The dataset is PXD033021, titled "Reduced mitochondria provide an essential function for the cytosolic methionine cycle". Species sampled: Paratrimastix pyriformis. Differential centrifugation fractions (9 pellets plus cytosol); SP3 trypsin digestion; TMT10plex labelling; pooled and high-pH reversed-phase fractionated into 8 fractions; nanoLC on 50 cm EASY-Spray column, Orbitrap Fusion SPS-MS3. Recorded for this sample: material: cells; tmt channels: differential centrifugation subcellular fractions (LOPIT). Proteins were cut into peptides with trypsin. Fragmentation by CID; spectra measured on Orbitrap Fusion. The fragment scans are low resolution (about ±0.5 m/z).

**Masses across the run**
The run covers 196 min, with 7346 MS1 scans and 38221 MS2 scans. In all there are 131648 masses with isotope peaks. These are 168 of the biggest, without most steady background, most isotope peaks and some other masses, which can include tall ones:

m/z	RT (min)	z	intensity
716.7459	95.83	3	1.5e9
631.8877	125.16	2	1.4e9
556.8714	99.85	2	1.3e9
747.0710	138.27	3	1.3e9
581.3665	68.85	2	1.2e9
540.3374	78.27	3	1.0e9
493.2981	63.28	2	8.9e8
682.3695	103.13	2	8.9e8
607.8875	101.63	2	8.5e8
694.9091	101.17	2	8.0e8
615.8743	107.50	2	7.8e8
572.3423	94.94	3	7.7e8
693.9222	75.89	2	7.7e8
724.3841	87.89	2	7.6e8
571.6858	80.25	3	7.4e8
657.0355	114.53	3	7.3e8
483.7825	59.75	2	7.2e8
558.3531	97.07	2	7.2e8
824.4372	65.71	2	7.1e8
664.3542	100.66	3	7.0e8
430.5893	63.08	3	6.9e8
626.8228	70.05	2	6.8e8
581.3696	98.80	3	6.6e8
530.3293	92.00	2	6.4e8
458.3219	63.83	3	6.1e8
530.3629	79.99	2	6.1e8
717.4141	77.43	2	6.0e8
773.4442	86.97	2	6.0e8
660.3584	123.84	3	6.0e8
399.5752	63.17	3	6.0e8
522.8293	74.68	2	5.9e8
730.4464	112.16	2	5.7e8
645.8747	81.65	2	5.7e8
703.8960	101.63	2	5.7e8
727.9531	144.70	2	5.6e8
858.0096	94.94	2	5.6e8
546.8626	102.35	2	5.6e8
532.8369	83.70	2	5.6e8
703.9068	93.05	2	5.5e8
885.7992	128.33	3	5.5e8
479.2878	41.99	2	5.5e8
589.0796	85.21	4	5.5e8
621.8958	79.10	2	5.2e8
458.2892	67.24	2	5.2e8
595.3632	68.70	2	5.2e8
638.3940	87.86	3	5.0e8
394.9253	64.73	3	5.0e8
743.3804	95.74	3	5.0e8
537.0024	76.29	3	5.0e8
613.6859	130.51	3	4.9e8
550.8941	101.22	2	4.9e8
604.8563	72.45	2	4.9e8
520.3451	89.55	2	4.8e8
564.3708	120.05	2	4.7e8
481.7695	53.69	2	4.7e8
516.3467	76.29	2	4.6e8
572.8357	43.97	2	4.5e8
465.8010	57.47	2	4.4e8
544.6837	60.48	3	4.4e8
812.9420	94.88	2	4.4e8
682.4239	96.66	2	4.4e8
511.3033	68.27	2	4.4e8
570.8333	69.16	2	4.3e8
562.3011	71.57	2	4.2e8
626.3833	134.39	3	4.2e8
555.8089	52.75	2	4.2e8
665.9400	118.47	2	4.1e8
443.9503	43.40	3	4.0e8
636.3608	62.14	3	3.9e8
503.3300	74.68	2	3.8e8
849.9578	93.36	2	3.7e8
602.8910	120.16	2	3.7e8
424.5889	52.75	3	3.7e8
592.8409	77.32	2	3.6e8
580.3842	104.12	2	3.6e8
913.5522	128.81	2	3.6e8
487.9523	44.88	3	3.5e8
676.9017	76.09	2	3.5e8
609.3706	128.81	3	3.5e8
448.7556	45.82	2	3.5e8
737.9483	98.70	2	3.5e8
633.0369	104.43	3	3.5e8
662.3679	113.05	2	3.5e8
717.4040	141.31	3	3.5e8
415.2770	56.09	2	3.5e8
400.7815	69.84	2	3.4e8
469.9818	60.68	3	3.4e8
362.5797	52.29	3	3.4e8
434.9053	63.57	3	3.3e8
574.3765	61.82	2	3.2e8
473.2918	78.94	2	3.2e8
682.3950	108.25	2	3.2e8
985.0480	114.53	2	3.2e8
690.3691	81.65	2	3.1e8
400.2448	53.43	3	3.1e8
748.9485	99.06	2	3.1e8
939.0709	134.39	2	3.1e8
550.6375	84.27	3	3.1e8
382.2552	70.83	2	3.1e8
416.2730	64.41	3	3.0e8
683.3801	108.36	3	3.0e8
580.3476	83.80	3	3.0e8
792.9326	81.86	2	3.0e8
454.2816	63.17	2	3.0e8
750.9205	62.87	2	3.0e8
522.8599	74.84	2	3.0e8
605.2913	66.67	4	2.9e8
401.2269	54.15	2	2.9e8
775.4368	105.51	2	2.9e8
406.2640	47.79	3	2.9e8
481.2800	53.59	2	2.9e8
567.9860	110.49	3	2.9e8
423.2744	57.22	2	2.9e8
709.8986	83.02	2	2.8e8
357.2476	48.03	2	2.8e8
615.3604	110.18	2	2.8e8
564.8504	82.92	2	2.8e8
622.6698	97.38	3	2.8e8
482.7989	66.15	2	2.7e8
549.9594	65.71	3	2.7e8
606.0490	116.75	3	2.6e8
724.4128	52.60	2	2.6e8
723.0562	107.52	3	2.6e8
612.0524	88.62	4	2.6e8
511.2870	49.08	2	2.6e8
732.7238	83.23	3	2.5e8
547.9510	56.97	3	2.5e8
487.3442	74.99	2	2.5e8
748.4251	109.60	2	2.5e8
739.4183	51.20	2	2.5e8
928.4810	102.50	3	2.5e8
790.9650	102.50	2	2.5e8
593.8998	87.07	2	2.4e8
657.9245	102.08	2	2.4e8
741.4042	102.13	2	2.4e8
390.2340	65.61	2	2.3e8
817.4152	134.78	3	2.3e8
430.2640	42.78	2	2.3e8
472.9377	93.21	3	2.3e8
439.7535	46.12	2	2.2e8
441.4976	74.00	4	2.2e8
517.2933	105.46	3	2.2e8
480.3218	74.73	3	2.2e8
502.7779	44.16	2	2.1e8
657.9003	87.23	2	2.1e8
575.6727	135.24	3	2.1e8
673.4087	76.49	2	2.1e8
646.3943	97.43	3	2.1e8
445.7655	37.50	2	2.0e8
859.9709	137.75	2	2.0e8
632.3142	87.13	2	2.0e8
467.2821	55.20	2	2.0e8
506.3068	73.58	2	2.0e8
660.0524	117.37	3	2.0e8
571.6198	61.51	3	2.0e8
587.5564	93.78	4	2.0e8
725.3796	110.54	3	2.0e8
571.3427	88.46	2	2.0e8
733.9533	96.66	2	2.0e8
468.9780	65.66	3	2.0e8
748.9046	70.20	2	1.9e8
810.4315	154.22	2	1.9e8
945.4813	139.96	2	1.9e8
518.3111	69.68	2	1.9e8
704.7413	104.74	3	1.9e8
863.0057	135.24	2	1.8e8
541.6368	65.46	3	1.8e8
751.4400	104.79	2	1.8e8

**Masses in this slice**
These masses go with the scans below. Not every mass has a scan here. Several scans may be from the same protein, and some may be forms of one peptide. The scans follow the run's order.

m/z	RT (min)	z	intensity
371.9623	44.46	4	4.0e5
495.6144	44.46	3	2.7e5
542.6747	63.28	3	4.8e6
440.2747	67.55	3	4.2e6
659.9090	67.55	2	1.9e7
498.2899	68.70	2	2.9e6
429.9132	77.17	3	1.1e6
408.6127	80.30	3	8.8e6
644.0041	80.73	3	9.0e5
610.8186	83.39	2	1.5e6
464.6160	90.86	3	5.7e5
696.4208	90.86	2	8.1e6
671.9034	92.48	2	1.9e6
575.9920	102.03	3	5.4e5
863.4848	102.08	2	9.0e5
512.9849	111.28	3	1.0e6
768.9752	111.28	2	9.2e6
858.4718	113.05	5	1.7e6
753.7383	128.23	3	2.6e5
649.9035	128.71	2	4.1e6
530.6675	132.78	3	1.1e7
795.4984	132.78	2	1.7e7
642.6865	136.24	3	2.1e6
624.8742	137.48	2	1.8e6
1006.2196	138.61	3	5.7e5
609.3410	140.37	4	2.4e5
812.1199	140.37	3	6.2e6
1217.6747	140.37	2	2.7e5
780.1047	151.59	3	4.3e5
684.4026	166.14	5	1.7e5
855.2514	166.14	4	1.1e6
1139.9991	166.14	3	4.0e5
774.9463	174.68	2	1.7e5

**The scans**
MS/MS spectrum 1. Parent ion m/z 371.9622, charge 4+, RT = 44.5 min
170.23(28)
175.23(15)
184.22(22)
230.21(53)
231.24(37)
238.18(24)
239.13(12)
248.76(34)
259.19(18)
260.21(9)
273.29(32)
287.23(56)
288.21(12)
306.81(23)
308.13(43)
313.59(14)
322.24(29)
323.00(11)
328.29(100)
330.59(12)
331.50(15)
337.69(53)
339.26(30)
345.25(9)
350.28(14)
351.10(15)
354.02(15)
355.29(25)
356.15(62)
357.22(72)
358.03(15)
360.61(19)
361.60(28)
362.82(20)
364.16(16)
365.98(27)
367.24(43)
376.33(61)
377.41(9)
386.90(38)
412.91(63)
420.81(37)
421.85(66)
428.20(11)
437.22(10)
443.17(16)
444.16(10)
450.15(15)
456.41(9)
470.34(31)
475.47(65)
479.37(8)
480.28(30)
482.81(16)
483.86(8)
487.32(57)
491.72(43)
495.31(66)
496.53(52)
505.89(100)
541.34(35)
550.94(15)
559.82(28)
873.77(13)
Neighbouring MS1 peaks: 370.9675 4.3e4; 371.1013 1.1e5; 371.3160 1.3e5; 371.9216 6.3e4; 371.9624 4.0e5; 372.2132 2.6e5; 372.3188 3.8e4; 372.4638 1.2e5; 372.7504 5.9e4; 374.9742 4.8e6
What each peak is: b6^2+ 505.89, y4^2+ 357.22, y5^2+ 421.85, y6^2+ 495.31, y2 475.47, y1 376.33, b6^3+ 337.69, b1 367.24, b4^2+ 386.90, b2^2+ 248.76, a1 339.26, b3^2+ 322.24, y7^2+ 559.82, y3^2+ 306.81, b1^2+ 184.22, b5^2+ 437.22, y1 isotope 377.41
Match: [+229.1629]-HEFETHVK[+229.1629]
ID confidence: near certain, 99%
From: Serine threonine protein kinase (PAPYR_6891, A0ABQ8ULJ4)

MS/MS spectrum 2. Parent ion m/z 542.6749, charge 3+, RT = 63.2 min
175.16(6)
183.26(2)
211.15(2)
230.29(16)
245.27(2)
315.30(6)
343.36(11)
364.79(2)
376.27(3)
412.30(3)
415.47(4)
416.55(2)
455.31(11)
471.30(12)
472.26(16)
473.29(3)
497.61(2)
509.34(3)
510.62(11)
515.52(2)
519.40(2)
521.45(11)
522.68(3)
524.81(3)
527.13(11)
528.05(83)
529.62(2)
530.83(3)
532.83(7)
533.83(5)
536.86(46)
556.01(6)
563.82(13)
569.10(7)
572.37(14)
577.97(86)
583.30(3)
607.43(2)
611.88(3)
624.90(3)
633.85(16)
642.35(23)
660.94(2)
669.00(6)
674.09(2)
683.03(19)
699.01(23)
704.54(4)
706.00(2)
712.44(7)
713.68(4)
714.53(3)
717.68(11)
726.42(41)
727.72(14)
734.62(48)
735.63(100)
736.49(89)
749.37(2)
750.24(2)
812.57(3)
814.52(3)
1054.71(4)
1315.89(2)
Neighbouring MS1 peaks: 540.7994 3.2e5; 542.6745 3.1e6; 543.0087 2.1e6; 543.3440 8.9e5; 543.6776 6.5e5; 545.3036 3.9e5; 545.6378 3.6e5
What each peak is: b6^2+ 577.97, y7^2+ 528.05, precursor-H2O^3+ 536.86, b9^2+ 726.42, y9^2+ 642.35, b8^2+ 683.03, y9-NH3^2+ or y9-H2O^2+ 633.85, y4 472.26, b3 572.37, b2 471.30, b1 343.36, b9-H2O^2+ 717.68, y4-NH3 455.31, a1 315.30, y1 175.16, y7 1054.71, y5^2+ 415.47, y4 isotope 473.29, y5-NH3 812.57
Match: [+229.1629]-LQTPQK[+229.1629]PISR
ID confidence: near certain, 99%
From: DNA-directed RNA polymerase (PAPYR_10498, A0ABQ8U5V8)

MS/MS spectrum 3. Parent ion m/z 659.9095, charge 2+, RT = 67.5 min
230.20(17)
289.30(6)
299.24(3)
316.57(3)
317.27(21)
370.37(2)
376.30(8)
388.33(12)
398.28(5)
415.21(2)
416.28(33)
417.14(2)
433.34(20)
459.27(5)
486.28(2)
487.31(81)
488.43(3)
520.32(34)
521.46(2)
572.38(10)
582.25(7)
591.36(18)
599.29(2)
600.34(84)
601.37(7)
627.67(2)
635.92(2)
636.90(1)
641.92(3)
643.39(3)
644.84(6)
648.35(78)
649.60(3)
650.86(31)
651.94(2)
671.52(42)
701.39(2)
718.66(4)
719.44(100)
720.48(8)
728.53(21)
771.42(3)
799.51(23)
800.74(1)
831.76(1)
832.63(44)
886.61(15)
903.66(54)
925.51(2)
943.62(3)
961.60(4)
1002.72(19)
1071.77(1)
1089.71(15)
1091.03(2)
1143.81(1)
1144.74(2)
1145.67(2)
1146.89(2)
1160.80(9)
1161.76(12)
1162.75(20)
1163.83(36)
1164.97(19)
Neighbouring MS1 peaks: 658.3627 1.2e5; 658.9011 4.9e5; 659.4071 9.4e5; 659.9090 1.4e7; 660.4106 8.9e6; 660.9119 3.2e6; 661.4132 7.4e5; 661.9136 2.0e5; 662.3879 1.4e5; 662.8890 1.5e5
What each peak is: y6 719.44, b4 600.34, b3 487.31, y5 648.35, y8 903.66, y7 832.63, b5 671.52, y3 520.32, b2 416.28, precursor-H2O^2+ 650.86, b7 799.51, b1 317.27, b6 728.53, y2 433.34, y9 1002.72, y4 591.36, b8 886.61, a2 388.33, a4 572.38, y1 376.30, y6 isotope 720.48, b4 isotope 601.37, a1 289.30, a3 459.27, b2-H2O 398.28, a7 771.42, b9 943.62, b3 isotope 488.43, a5 643.39, b9-H2O 925.51, b2 isotope 417.14, y3 isotope 521.46
Match: [+229.1629]-SVAIAGASGK[+229.1629]
ID confidence: near certain, 99%
From: Acyl-CoA synthetase (PAPYR_4350, A0ABQ8UNM6)

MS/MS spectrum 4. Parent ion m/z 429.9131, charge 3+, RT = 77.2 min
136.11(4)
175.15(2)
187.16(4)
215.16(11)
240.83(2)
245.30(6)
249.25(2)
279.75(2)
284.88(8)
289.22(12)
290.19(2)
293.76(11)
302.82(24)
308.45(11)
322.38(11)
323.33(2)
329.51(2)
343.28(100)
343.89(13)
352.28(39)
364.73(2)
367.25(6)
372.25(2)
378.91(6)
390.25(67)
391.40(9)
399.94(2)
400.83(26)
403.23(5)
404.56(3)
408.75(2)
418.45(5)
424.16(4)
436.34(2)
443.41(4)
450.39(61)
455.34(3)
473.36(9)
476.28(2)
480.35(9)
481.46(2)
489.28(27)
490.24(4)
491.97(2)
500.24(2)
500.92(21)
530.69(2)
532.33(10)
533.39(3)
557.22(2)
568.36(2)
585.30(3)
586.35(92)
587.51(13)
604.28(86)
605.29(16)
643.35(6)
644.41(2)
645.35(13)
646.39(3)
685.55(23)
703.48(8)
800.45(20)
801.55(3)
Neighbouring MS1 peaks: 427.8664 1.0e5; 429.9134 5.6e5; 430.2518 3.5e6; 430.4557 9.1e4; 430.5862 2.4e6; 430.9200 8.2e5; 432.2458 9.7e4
What each peak is: y5 645.35, b3^2+ 322.38, y4 532.33, b2 480.35, b1 367.25, b3 643.35, b4^2+ 378.91, y3 403.23, Imm-Y 136.11, b5^2+ 443.41, y5 isotope 646.39, y4 isotope 533.39, y1 175.15, b2 isotope 481.46, b3 isotope 644.41
Match: [+229.1629]-HLYLELDR
ID confidence: very likely, 90%
From: COMMD2 protein (PAPYR_6144, A0ABQ8UFY5)

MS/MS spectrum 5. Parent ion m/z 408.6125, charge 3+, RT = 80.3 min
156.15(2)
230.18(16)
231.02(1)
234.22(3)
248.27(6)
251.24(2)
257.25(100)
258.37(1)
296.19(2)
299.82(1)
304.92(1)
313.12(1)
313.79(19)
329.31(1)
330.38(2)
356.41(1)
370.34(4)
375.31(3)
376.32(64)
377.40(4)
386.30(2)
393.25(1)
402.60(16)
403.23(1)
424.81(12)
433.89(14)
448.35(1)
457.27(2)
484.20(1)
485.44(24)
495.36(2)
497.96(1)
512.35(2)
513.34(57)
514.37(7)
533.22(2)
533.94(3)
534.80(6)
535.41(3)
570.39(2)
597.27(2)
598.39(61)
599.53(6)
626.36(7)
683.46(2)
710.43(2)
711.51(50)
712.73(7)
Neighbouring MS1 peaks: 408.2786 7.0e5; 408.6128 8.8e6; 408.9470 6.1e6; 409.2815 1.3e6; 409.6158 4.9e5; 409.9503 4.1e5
What each peak is: y2^2+ 257.25, y1 376.32, b4 598.39, y2 513.34, b5 711.51, b3 485.44, y3^2+ 313.79, precursor-H2O^3+ 402.60, b6^2+ 424.81, y2 isotope 514.37, y3 626.36, b4 isotope 599.53, y1 isotope 377.40, y4^2+ 370.34, b2 386.30
Match: [+229.1629]-VGVLLHK[+229.1629]
ID confidence: near certain, 99%
From: DNA-directed RNA polymerase (PAPYR_10498, A0ABQ8U5V8)

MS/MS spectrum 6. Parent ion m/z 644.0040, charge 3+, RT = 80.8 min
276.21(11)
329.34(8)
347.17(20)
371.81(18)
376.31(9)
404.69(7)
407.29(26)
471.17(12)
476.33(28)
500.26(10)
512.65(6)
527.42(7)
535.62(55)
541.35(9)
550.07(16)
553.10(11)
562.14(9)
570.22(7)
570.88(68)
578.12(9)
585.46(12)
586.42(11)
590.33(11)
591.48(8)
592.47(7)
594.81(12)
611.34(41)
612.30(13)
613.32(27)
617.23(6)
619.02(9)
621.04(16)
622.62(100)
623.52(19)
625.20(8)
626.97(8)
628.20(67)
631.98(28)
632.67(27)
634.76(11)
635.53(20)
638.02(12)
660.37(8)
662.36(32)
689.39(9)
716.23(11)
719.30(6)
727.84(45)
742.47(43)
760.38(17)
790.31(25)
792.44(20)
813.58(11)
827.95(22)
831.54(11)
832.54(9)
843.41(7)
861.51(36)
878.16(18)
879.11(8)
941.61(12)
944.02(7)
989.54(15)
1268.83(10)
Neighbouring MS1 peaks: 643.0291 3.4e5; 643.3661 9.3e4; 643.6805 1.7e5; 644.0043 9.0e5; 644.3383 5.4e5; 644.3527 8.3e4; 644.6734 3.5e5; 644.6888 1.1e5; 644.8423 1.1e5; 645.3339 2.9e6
What each peak is: b9^2+ 570.88, b8^2+ 535.62, b11^2+ 727.84, b5 742.47, y7 861.51, y5 662.36, y4 476.33, b4 613.32, y6 790.31, b13^2+ 827.95, y3 347.17, b12^2+ 792.44, y8 989.54, y10^2+ 594.81, b7^2+ 471.17, a4 585.46, b7 941.61, b6 813.58, y2 276.21, y12^2+ 716.23, b10^2+ 634.76, b10 1268.83, b3 500.26, y3-H2O 329.34, y7-H2O 843.41
Match: [+229.1629]-QAALEAQQAQWEATR
ID confidence: near certain, 99%
From: Zinc finger protein DZIP1 (PAPYR_6744, A0ABQ8UIG6)

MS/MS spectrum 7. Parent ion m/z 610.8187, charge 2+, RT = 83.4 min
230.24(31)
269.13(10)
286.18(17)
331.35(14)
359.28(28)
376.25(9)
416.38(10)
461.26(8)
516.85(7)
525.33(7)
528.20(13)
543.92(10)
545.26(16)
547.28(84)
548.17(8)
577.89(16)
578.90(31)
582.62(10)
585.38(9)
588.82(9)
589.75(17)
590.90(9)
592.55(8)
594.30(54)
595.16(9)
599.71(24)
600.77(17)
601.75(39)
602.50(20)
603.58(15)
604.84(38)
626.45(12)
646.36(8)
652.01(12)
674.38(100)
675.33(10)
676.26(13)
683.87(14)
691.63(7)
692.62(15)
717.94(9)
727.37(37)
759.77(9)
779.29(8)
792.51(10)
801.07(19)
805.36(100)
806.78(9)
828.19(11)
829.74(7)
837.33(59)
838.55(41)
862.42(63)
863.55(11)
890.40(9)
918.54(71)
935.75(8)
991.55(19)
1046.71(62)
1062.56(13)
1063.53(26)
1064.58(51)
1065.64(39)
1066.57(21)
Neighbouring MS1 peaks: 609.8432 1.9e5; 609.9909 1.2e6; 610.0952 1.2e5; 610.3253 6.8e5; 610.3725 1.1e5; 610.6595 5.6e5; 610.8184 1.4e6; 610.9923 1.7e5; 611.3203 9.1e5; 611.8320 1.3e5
What each peak is: b3 674.38, b4 805.36, y4 547.28, b5 918.54, y6 862.42, precursor-H2O^2+ 601.75, b1 359.28, y2-NH3 286.18, b2 545.26, a1 331.35, y5 676.26, y6 isotope 863.55, y3 416.38, b3 isotope 675.33, y4 isotope 548.17, a3 646.36
Match: [+229.1629]-EWEMIQR
ID confidence: near certain, 99%
From: ADP-sugar pyrophosphatase (PAPYR_3045, A0ABQ8UQL0)

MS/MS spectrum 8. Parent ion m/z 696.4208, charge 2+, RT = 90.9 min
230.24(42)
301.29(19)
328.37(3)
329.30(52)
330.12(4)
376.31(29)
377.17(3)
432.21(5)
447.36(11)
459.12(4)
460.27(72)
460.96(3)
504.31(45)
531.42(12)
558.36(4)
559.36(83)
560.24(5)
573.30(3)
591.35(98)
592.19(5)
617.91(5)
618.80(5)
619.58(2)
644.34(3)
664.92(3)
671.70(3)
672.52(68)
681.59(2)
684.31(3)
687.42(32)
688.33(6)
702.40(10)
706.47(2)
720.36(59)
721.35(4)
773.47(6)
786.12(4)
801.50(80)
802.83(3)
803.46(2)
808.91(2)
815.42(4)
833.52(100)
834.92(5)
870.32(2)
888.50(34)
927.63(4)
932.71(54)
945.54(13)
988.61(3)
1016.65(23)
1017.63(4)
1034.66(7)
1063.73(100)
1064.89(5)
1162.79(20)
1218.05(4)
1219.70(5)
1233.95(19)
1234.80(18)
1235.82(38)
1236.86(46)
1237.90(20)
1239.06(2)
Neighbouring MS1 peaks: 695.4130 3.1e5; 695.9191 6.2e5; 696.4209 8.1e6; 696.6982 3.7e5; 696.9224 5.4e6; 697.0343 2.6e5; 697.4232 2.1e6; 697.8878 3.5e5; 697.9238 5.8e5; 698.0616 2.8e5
What each peak is: y8 1063.73, y6 833.52, y4 591.35, b3 559.36, b5 801.50, b2 460.27, b4 672.52, y5 720.36, y7 932.71, b1 329.30, y3 504.31, b6 888.50, precursor-H2O^2+ 687.42, y1 376.31, b8 1016.65, a1 301.29, b7 945.54, a3 531.42, y2 447.36, y5-H2O 702.40, a5 773.47, y4 isotope 592.19, y8 isotope 1064.89, b3 isotope 560.24, a2 432.21, y5 isotope 721.35, b7-H2O 927.63, y6-H2O 815.42, b8 isotope 1017.63, a8 988.61, y1 isotope 377.17, y4-H2O 573.30
Match: [+229.1629]-VMVLESGAK[+229.1629]
ID confidence: near certain, 99%
From: Acyl-CoA synthetase (PAPYR_4350, A0ABQ8UNM6)

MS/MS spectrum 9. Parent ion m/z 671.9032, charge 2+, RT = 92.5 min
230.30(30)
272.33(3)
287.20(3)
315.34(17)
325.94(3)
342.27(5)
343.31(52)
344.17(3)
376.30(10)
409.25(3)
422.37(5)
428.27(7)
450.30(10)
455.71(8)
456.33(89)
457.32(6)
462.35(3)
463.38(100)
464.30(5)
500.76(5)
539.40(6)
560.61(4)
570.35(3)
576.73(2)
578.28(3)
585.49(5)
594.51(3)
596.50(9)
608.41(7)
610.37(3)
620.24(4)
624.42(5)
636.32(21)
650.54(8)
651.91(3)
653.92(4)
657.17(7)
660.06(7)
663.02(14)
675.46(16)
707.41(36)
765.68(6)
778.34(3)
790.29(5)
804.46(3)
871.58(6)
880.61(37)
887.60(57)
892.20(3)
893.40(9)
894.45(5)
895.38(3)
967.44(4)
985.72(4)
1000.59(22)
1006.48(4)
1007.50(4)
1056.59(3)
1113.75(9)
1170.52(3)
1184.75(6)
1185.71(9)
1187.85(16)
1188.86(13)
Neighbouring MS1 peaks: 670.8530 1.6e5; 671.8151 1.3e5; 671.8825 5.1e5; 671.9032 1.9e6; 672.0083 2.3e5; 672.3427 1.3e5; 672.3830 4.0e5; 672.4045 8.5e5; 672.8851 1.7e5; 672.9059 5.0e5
What each peak is: y2 463.38, b2 456.33, y6 887.60, b1 343.31, b6 880.61, y7 1000.59, a1 315.34, y4 675.46, precursor-H2O^2+ 663.02, y1 376.30, b4-H2O 650.54, b5 765.68, b2 isotope 457.32, y2 isotope 464.30, b7 967.44, y3 578.28
Match: [+229.1629]-ILPDPDSK[+229.1629]
ID confidence: near certain, 99%
From: F-box domain-containing protein (PAPYR_3496, A0ABQ8UMQ5)

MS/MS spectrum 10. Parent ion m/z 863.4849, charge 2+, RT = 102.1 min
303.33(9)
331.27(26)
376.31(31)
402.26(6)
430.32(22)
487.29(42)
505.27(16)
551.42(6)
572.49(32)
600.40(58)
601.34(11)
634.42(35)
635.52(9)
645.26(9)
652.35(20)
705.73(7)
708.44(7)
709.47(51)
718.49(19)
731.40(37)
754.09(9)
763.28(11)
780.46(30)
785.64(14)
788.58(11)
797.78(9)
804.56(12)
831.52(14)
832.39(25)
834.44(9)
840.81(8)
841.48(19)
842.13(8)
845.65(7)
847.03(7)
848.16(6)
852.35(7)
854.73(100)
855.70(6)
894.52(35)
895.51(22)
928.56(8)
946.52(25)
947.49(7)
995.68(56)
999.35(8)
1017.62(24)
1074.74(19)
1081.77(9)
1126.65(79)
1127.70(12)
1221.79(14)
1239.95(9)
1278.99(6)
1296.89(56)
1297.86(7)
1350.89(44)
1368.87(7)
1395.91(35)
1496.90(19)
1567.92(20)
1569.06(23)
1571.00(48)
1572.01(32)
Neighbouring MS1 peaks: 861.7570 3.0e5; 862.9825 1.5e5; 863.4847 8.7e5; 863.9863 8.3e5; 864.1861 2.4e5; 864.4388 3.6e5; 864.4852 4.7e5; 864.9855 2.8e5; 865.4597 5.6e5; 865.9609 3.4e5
What each peak is: precursor-H2O^2+ 854.73, y8 1126.65, b4 600.40, y7 995.68, y10 1296.89, y4 709.47, b3 487.29, b5 731.40, y6 894.52, y3-H2O 634.42, y11 1395.91, y1 376.31, y5 780.46, b1 331.27, b7 946.52, b6 832.39, b8 1017.62, y6 isotope 895.51, b2 430.32, y3 652.35, b9 1074.74, y2 505.27, b10 1221.79, y8 isotope 1127.70, a6 804.56, b4 isotope 601.34, y3-H2O isotope 635.52, a1 303.33, b7-H2O 928.56, y10 isotope 1297.86, b7 isotope 947.49, a2 402.26
Match: [+229.1629]-TVGIMTNAGFEK[+229.1629]
ID confidence: near certain, 99%
From: Acyl-CoA synthetase (PAPYR_4350, A0ABQ8UNM6)

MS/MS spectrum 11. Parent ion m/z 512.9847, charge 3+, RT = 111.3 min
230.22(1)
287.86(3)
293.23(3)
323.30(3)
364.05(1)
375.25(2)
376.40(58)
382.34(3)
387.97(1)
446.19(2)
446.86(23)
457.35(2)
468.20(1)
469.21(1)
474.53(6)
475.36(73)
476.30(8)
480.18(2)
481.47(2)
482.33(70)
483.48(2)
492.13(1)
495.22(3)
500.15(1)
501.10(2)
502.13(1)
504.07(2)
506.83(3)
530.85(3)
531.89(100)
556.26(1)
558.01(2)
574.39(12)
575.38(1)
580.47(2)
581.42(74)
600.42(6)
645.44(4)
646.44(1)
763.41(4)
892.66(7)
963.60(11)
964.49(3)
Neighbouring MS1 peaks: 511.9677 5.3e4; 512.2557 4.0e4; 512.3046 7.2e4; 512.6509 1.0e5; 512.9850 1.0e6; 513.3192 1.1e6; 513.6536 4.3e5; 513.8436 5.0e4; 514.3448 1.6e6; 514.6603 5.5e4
What each peak is: b8^2+ 531.89, b9^2+ 581.42, y2 475.36, b7^2+ 482.33, y1 376.40, b6^2+ 446.86, y3 574.39, b7 963.60, y2 isotope 476.30, b6 892.66, b4 600.42, b5 763.41, y4 645.44, y4^2+ 323.30, b7 isotope 964.49, b5^2+ 382.34, y3^2+ 287.86, y3 isotope 575.38, y4 isotope 646.44
Match: [+229.1629]-ALSVYEAVVK[+229.1629]
ID confidence: near certain, 99%
From: F-box domain-containing protein (PAPYR_3496, A0ABQ8UMQ5)

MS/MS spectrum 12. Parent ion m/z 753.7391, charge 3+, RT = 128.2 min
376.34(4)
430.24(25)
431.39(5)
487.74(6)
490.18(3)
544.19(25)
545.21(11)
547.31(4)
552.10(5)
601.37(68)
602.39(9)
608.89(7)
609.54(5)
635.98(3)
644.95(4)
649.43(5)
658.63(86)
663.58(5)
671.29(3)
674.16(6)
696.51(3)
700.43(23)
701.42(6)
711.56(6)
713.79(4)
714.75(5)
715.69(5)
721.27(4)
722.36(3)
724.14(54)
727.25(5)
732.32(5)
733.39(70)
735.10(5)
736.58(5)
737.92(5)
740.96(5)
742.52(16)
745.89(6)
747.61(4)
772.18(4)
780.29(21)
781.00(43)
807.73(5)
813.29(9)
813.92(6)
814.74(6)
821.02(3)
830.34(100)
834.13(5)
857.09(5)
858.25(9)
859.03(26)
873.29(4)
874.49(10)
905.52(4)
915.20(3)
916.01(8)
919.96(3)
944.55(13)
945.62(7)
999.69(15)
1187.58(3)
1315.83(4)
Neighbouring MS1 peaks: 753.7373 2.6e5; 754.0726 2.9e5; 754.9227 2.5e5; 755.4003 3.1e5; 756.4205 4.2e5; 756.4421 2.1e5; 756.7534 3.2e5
What each peak is: b13^2+ 830.34, b10^2+ 658.63, y6 601.37, b11^2+ 724.14, y4 430.24, y5 544.19, y7 700.43, b12^2+ 780.29, y9 944.55, y5 isotope 545.21, b6 874.49, y6 isotope 602.39, b9^2+ 608.89, b5 711.56, y7 isotope 701.42, y4 isotope 431.39, b10-H2O^2+ 649.43, b10 1315.83, b13-H2O^2+ 821.02
Match: [+229.1629]-IAEPAYVENVMLVGNPSAR
ID confidence: near certain, 99%
From: DNA-directed RNA polymerase (PAPYR_10498, A0ABQ8U5V8)

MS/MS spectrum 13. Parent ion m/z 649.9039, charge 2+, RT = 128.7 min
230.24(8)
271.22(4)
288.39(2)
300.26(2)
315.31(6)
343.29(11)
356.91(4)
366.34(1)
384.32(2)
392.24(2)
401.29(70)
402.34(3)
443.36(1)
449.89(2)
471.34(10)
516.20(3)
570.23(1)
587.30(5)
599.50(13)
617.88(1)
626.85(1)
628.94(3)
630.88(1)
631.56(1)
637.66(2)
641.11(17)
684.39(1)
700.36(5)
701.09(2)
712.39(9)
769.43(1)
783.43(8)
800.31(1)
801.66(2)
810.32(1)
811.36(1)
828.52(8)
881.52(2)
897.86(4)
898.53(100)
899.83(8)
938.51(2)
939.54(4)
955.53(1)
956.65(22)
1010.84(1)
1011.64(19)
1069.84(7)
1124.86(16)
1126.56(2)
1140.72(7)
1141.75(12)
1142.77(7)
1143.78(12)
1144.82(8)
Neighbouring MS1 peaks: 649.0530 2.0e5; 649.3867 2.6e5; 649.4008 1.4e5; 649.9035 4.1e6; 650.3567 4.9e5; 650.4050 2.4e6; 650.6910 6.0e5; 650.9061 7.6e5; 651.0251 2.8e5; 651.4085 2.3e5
What each peak is: b6 898.53, y3 401.29, y8 956.65, b7 1011.64, precursor-H2O^2+ 641.11, b8 1124.86, b3 599.50, b1 343.29, b2 471.34, b4 712.39, y7 828.52, b5 783.43, a1 315.31, y6 700.36, y5 587.30, y2-NH3 271.22, y8-NH3 939.54, y3 isotope 402.34, y4 516.20, y8-H2O 938.51
Match: [+229.1629]-LQQLADILR
ID confidence: near certain, 99%
From: Exonuclease 1 (PAPYR_737, A0ABQ8UWA4)

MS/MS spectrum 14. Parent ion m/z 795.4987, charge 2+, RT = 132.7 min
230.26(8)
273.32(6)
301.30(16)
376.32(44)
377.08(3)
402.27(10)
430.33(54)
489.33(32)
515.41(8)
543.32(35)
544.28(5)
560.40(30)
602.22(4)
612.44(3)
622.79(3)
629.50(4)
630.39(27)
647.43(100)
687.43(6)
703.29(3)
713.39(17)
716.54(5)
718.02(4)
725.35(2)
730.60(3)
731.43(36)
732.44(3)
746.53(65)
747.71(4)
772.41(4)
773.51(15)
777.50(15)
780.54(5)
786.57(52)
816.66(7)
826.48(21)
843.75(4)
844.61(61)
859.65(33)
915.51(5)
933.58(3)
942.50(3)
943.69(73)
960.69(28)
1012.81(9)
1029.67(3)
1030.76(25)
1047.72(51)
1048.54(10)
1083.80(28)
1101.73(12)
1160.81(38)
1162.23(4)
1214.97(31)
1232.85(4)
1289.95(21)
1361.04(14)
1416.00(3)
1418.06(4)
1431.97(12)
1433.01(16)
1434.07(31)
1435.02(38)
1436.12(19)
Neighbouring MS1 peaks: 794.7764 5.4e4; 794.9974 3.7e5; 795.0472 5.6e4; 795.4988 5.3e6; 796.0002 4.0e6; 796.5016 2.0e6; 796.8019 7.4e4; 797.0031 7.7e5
What each peak is: y4 647.43, b7 943.69, y5 746.53, b6 844.61, b2 430.33, precursor-H2O^2+ 786.57, y8 1047.72, y1 376.32, y9 1160.81, b5 731.43, b3 543.32, y6 859.65, y2 489.33, y3 560.40, y7 960.69, b9-H2O 1083.80, b4 630.39, b8 or y8-NH3 1030.76, b6-H2O 826.48, y10 1289.95, b5-H2O 713.39, b1 301.30, b9 1101.73, a2 402.27, y8 isotope 1048.54, a3 515.41, a6 816.66, a1 273.32, b3 isotope 544.28, y5 isotope 747.71, y4-H2O 629.50, b5 isotope 732.44, y8-H2O 1029.67, b4-H2O 612.44
Match: [+229.1629]-AELSTLVSALK[+229.1629]
ID confidence: near certain, 99%
From: Acyl-CoA synthetase (PAPYR_4350, A0ABQ8UNM6)

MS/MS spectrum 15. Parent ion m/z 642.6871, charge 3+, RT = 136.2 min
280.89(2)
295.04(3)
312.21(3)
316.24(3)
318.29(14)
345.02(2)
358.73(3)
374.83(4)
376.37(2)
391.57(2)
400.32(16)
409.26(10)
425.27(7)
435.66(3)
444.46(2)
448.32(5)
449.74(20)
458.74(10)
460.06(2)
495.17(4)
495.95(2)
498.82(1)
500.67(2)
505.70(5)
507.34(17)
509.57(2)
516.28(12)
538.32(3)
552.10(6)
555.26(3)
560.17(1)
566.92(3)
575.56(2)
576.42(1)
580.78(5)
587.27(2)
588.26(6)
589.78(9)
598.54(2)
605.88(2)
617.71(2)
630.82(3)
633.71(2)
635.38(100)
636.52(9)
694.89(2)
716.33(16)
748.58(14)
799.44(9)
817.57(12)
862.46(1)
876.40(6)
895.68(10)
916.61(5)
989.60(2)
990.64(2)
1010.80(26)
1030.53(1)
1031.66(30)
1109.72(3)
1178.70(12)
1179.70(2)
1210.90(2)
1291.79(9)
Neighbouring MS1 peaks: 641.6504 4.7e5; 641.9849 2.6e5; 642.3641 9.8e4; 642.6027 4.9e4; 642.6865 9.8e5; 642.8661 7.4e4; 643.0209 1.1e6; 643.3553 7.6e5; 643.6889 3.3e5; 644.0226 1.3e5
What each peak is: y5 635.38, b7 1031.66, y8 1010.80, b7-H2O^2+ 507.34, b4 716.33, y5^2+ 318.29, y6 748.58, b8 1178.70, b5 817.57, b7^2+ 516.28, y7 895.68, b5^2+ 409.26, b9 1291.79, b8^2+ 589.78, y5 isotope 636.52, y3 425.27, b6 916.61, y7^2+ 448.32, y6^2+ 374.83, y4 538.32, y2 312.21, y9 1109.72, y10^2+ 605.88, y10 1210.90, b8 isotope 1179.70
Match: [+229.1629]-DGWQTVDFLPILHR
ID confidence: near certain, 99%
From: F-box domain-containing protein (PAPYR_3496, A0ABQ8UMQ5)

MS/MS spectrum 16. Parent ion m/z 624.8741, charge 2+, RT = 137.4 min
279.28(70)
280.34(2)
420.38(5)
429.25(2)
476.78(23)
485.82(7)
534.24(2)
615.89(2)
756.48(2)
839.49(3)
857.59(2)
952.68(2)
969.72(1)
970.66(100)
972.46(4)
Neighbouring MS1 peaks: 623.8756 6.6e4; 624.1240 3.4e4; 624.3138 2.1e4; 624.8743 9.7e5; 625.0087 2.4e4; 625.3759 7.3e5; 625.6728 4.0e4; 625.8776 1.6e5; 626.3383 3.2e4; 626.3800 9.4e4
What each peak is: b8 970.66, y2 279.28, b7-H2O 839.49, precursor-H2O^2+ 615.89, b8-H2O 952.68, b7 857.59, b6 756.48
Match: [+229.1629]-GIVGTVTIPY
ID confidence: very likely, 90%
From: DNA-directed RNA polymerase (PAPYR_10498, A0ABQ8U5V8)

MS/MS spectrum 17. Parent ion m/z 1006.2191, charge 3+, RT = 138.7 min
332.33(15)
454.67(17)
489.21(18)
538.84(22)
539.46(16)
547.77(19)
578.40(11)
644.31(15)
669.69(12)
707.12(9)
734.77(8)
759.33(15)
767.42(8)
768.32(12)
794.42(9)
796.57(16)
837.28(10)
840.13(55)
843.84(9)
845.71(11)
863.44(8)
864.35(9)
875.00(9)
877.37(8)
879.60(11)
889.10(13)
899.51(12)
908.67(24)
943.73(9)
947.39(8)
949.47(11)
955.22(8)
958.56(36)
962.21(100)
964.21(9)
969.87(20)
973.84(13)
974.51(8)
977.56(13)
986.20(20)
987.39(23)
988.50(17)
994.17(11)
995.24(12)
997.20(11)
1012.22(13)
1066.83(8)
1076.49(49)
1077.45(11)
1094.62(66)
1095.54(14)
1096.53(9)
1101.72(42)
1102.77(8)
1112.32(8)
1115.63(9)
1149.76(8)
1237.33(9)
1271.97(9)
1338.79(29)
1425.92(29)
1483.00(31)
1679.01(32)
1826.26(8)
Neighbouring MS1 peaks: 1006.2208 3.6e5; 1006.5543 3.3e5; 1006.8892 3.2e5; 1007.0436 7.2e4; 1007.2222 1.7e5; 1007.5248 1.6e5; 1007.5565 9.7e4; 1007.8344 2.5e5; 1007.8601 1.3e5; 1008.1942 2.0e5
What each peak is: y20^2+ 962.21, b8 1094.62, y18^2+ 840.13, y11 1101.72, b17^2+ 958.56, y18 1679.01, y16 1483.00, b10 1338.79, y15 1425.92, b6 908.67, b8^2+ 547.77, b13^2+ 796.57, y6 644.31, y7 759.33, b8 isotope 1095.54, b7-H2O 977.56, b12^2+ 768.32, y13 1271.97, b5 794.42, y23^2+ 1112.32, y19 1826.26, y11 isotope 1102.77, a8 1066.83
Match: [+229.1629]-NVTHLNSVPFPVGPGAVVGSVDVADLAR
ID confidence: very likely, 90%
From: F-box domain-containing protein (PAPYR_3496, A0ABQ8UMQ5)

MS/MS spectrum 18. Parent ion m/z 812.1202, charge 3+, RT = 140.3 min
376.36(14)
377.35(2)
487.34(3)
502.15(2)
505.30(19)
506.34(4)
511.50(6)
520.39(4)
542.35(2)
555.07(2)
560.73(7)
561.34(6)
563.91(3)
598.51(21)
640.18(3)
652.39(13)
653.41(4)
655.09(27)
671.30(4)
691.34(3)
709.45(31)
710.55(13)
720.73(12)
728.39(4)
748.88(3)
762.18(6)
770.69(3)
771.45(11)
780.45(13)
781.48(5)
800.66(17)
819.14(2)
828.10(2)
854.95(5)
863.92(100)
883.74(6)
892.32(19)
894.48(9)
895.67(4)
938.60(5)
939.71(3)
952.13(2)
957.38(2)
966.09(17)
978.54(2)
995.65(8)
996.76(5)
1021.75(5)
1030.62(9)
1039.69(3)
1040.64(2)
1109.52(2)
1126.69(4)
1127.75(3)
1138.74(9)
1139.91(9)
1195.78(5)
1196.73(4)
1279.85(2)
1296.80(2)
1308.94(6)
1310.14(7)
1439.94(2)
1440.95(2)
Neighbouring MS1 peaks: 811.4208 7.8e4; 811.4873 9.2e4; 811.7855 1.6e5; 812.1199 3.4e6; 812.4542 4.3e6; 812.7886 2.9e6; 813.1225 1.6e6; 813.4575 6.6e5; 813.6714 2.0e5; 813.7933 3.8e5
Relative to scan 10, this peptide measures about 708.38 Da heavier. Recurring here: scan 10's y2, y3, y4, y5, y6, y7, y8 and y10. Moved by the same mass: that scan's b1 to 1039.69 (b9 here), b2 to 1138.74 (b10 here), b3 to 1195.78 (b11 here), b4 to 1308.94 (b12 here), b5 to 1439.94 (b13 here).
What each peak is: b16^2+ 863.92, y4 709.45, b12^2+ 655.09, b11^2+ 598.51, b17^2+ 892.32, y2 505.30, y1 376.36, y4 isotope 710.55, y3 652.39, y5 780.45, b13^2+ 720.73, y6 894.48, b10 1138.74, y7 995.65, b12 1308.94, y5 isotope 781.48, y7 isotope 996.76, b8 938.60, b11 1195.78, b11 isotope 1196.73, y6 isotope 895.67, b6 728.39, y2 isotope 506.34, b5 671.30, y8 1126.69, y8 isotope 1127.75, b8 isotope 939.71, y4-H2O 691.34, b9 1039.69, y2-H2O 487.34, y8^2+ 563.91, y12^2+ 748.88, b4 542.35, b15-H2O^2+ 819.14, y10 1296.80, b9 isotope 1040.64, b13 1439.94, y1 isotope 377.35
Match: [+229.1629]-LGAAEGPLTVGIMTNAGFEK[+229.1629]
ID confidence: near certain, 99%
From: Acyl-CoA synthetase (PAPYR_4350, A0ABQ8UNM6)

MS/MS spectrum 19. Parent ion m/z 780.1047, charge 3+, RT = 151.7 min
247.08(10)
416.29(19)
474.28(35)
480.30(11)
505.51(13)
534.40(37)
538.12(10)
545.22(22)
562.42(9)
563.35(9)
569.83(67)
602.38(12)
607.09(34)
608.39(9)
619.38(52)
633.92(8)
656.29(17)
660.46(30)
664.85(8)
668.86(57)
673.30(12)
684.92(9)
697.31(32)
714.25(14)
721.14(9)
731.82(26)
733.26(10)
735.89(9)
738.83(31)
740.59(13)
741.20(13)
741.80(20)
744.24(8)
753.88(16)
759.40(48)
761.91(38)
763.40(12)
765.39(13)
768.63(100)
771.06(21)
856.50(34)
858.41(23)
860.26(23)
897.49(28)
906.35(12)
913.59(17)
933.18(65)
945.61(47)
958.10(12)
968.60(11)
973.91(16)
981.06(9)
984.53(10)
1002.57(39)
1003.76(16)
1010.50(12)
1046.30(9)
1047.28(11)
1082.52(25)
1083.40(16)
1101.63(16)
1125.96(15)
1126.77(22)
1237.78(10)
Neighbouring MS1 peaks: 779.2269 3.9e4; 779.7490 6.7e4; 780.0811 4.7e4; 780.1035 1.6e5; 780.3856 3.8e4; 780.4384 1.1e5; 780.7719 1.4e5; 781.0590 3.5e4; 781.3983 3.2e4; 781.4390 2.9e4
Relative to scan 17, the neutral mass is about 678.34 Da lighter. Shared peaks include scan 17's y7 and y11. Moved by the same mass, divided by the ion's charge: that scan's b8 to 416.29 (b2 here), b10 to 660.46 (b4 here), b17^2+ to 619.38 (b11^2+ here).
What each peak is: b10^2+ 569.83, b18^2+ 933.18, b12^2+ 668.86, b11^2+ 619.38, y7 759.40, y9 945.61, y10 1002.57, b9^2+ 534.40, y4 474.28, b6 856.50, b13^2+ 697.31, b4 660.46, b17^2+ 897.49, b21^2+ 1082.52, y8 858.41, y5 545.22, y16^2+ 741.80, b2 416.29, b7 or y19^2+ 913.59, y10 isotope 1003.76, y11 1101.63, b14^2+ 741.20, b8 1010.50, b20^2+ 1047.28, b11 1237.78, y10-H2O 984.53, y14^2+ 664.85
Match: [+229.1629]-SVPFPVGPGAVVGSVDVADLAR
ID confidence: near certain, 99%
From: F-box domain-containing protein (PAPYR_3496, A0ABQ8UMQ5)

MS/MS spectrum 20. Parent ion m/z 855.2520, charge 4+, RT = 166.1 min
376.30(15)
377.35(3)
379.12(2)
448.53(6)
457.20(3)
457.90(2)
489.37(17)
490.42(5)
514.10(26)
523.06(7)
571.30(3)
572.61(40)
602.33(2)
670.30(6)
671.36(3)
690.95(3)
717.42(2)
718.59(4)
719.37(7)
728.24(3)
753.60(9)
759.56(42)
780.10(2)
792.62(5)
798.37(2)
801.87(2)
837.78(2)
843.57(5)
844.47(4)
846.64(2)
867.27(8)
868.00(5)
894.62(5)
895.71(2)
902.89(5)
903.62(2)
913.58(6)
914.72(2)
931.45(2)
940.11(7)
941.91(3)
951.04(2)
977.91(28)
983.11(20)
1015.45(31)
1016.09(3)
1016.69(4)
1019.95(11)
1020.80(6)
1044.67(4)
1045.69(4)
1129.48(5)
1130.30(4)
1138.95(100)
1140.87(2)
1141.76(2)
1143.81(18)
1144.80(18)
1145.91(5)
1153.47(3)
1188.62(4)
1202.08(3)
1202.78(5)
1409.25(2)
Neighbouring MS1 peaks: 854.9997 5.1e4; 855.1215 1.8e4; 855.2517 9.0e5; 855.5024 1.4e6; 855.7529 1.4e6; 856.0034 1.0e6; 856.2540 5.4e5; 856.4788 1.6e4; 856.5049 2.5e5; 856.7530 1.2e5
What each peak is: y19^3+ 759.56, b9^2+ or y14-H2O^3+ 572.61, b9 or b20-NH3^2+ 1143.81, y2 489.37, y1 376.30, b17^2+ 1019.95, y14^2+ 867.27, b7-H2O 913.58, b4 670.30, y2 isotope 490.42, b14^2+ 843.57, b8 1044.67, y11^2+ 690.95, b3 571.30, y1 isotope 377.35, b4 isotope 671.36, b7-H2O isotope 914.72, y5 846.64, b7 931.45
Match: [+229.1629]-DLLVSSSLVPTLC[+57.0215]APVRPPAVGLEDLLK[+229.1629]
ID confidence: near certain, 99%
From: F-box domain-containing protein (PAPYR_3496, A0ABQ8UMQ5)

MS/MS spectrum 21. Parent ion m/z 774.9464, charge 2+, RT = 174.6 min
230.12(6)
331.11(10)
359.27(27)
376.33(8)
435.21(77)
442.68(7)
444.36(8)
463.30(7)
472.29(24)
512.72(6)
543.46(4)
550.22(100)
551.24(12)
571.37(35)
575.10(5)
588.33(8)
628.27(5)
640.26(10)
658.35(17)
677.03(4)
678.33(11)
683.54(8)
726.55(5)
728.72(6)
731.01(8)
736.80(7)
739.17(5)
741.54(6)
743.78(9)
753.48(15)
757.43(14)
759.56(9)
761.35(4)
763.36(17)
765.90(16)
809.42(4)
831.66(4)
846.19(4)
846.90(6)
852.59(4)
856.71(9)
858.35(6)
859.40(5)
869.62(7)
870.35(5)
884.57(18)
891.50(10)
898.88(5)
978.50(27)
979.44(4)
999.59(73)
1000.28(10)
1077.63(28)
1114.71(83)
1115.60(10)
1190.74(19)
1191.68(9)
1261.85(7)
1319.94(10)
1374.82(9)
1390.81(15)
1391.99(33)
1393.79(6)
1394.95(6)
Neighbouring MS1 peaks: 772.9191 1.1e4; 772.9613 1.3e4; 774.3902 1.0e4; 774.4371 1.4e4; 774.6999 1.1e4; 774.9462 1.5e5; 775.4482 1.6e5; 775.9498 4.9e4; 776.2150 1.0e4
What each peak is: y4 550.22, b8 1114.71, y3 435.21, b7 999.59, b3 571.37, y9 1077.63, b1 359.27, y8 978.50, b2 472.29, y10 1190.74, b6 884.57, b4 658.35, precursor-H2O^2+ 765.90, b5-H2O 753.48, y4 isotope 551.24, b8 isotope 1115.60, a1 331.11, b4-H2O 640.26, y7 891.50, y10 isotope 1191.68, b10 1374.82, a2 444.36, a3 543.46, y6-NH3 761.35, y8 isotope 979.44
Match: [+229.1629]-EIVSLIDDFLR
ID confidence: near certain, 99%
From: Zinc finger protein 36 family 3 protein (PAPYR_7423, A0ABQ8UD03)

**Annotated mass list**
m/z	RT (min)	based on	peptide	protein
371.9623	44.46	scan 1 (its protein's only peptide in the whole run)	[+229.1629]-HEFETHVK[+229.1629]	Serine threonine protein kinase (A0ABQ8ULJ4) (rests on one peptide)
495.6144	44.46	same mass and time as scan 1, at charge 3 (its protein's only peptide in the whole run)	[+229.1629]-HEFETHVK[+229.1629]	Serine threonine protein kinase (A0ABQ8ULJ4) (rests on one peptide)
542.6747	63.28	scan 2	[+229.1629]-LQTPQK[+229.1629]PISR	DNA-directed RNA polymerase (A0ABQ8U5V8)
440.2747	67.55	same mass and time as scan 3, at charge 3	[+229.1629]-SVAIAGASGK[+229.1629]	Acyl-CoA synthetase (A0ABQ8UNM6)
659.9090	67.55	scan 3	[+229.1629]-SVAIAGASGK[+229.1629]	Acyl-CoA synthetase (A0ABQ8UNM6)
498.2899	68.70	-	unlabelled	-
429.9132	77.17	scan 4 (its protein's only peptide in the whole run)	[+229.1629]-HLYLELDR	COMMD2 protein (A0ABQ8UFY5) (rests on one peptide)
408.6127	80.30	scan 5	[+229.1629]-VGVLLHK[+229.1629]	DNA-directed RNA polymerase (A0ABQ8U5V8)
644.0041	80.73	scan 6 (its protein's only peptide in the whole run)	[+229.1629]-QAALEAQQAQWEATR	Zinc finger protein DZIP1 (A0ABQ8UIG6) (rests on one peptide)
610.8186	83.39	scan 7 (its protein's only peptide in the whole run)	[+229.1629]-EWEMIQR	ADP-sugar pyrophosphatase (A0ABQ8UQL0) (rests on one peptide)
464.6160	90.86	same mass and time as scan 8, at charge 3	[+229.1629]-VMVLESGAK[+229.1629]	Acyl-CoA synthetase (A0ABQ8UNM6)
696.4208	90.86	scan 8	[+229.1629]-VMVLESGAK[+229.1629]	Acyl-CoA synthetase (A0ABQ8UNM6)
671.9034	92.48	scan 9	[+229.1629]-ILPDPDSK[+229.1629]	F-box domain-containing protein (A0ABQ8UMQ5)
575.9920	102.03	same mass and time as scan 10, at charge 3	[+229.1629]-TVGIMTNAGFEK[+229.1629]	Acyl-CoA synthetase (A0ABQ8UNM6)
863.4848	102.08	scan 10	[+229.1629]-TVGIMTNAGFEK[+229.1629]	Acyl-CoA synthetase (A0ABQ8UNM6)
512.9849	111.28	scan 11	[+229.1629]-ALSVYEAVVK[+229.1629]	F-box domain-containing protein (A0ABQ8UMQ5)
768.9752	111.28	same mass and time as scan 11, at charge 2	[+229.1629]-ALSVYEAVVK[+229.1629]	F-box domain-containing protein (A0ABQ8UMQ5)
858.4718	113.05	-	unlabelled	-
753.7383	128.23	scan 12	[+229.1629]-IAEPAYVENVMLVGNPSAR	DNA-directed RNA polymerase (A0ABQ8U5V8)
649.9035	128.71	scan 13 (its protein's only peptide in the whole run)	[+229.1629]-LQQLADILR	Exonuclease 1 (A0ABQ8UWA4) (rests on one peptide)
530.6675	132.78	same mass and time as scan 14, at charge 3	[+229.1629]-AELSTLVSALK[+229.1629]	Acyl-CoA synthetase (A0ABQ8UNM6)
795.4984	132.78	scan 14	[+229.1629]-AELSTLVSALK[+229.1629]	Acyl-CoA synthetase (A0ABQ8UNM6)
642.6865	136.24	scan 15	[+229.1629]-DGWQTVDFLPILHR	F-box domain-containing protein (A0ABQ8UMQ5)
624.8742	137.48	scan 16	[+229.1629]-GIVGTVTIPY	DNA-directed RNA polymerase (A0ABQ8U5V8)
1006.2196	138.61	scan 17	[+229.1629]-NVTHLNSVPFPVGPGAVVGSVDVADLAR	F-box domain-containing protein (A0ABQ8UMQ5)
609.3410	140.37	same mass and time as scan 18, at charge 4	[+229.1629]-LGAAEGPLTVGIMTNAGFEK[+229.1629]	Acyl-CoA synthetase (A0ABQ8UNM6)
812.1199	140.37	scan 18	[+229.1629]-LGAAEGPLTVGIMTNAGFEK[+229.1629]	Acyl-CoA synthetase (A0ABQ8UNM6)
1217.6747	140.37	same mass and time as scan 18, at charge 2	[+229.1629]-LGAAEGPLTVGIMTNAGFEK[+229.1629]	Acyl-CoA synthetase (A0ABQ8UNM6)
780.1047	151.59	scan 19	[+229.1629]-SVPFPVGPGAVVGSVDVADLAR	F-box domain-containing protein (A0ABQ8UMQ5)
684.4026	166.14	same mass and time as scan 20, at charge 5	[+229.1629]-DLLVSSSLVPTLC[+57.0215]APVRPPAVGLEDLLK[+229.1629]	F-box domain-containing protein (A0ABQ8UMQ5)
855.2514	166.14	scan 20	[+229.1629]-DLLVSSSLVPTLC[+57.0215]APVRPPAVGLEDLLK[+229.1629]	F-box domain-containing protein (A0ABQ8UMQ5)
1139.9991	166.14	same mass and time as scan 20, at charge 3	[+229.1629]-DLLVSSSLVPTLC[+57.0215]APVRPPAVGLEDLLK[+229.1629]	F-box domain-containing protein (A0ABQ8UMQ5)
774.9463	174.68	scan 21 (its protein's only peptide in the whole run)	[+229.1629]-EIVSLIDDFLR	Zinc finger protein 36 family 3 protein (A0ABQ8UD03) (rests on one peptide)

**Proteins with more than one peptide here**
- Scans 2, 5, 12 and 16: 4 peptides of DNA-directed RNA polymerase (PAPYR_10498, A0ABQ8U5V8). These scans cover residues 158-167, 403-409, 430-448 and 704-713 of its 736 residues.
- Scans 3, 8, 10, 14 and 18: 5 peptides of Acyl-CoA synthetase (PAPYR_4350, A0ABQ8UNM6). These scans cover residues 209-219, 289-298, 632-651 and 772-780 of its 818 residues.
- Scans 9, 11, 15, 17, 19 and 20: 6 peptides of F-box domain-containing protein (PAPYR_3496, A0ABQ8UMQ5). These scans cover residues 257-284, 320-347, 390-397, 718-731 and 829-838 of its 845 residues.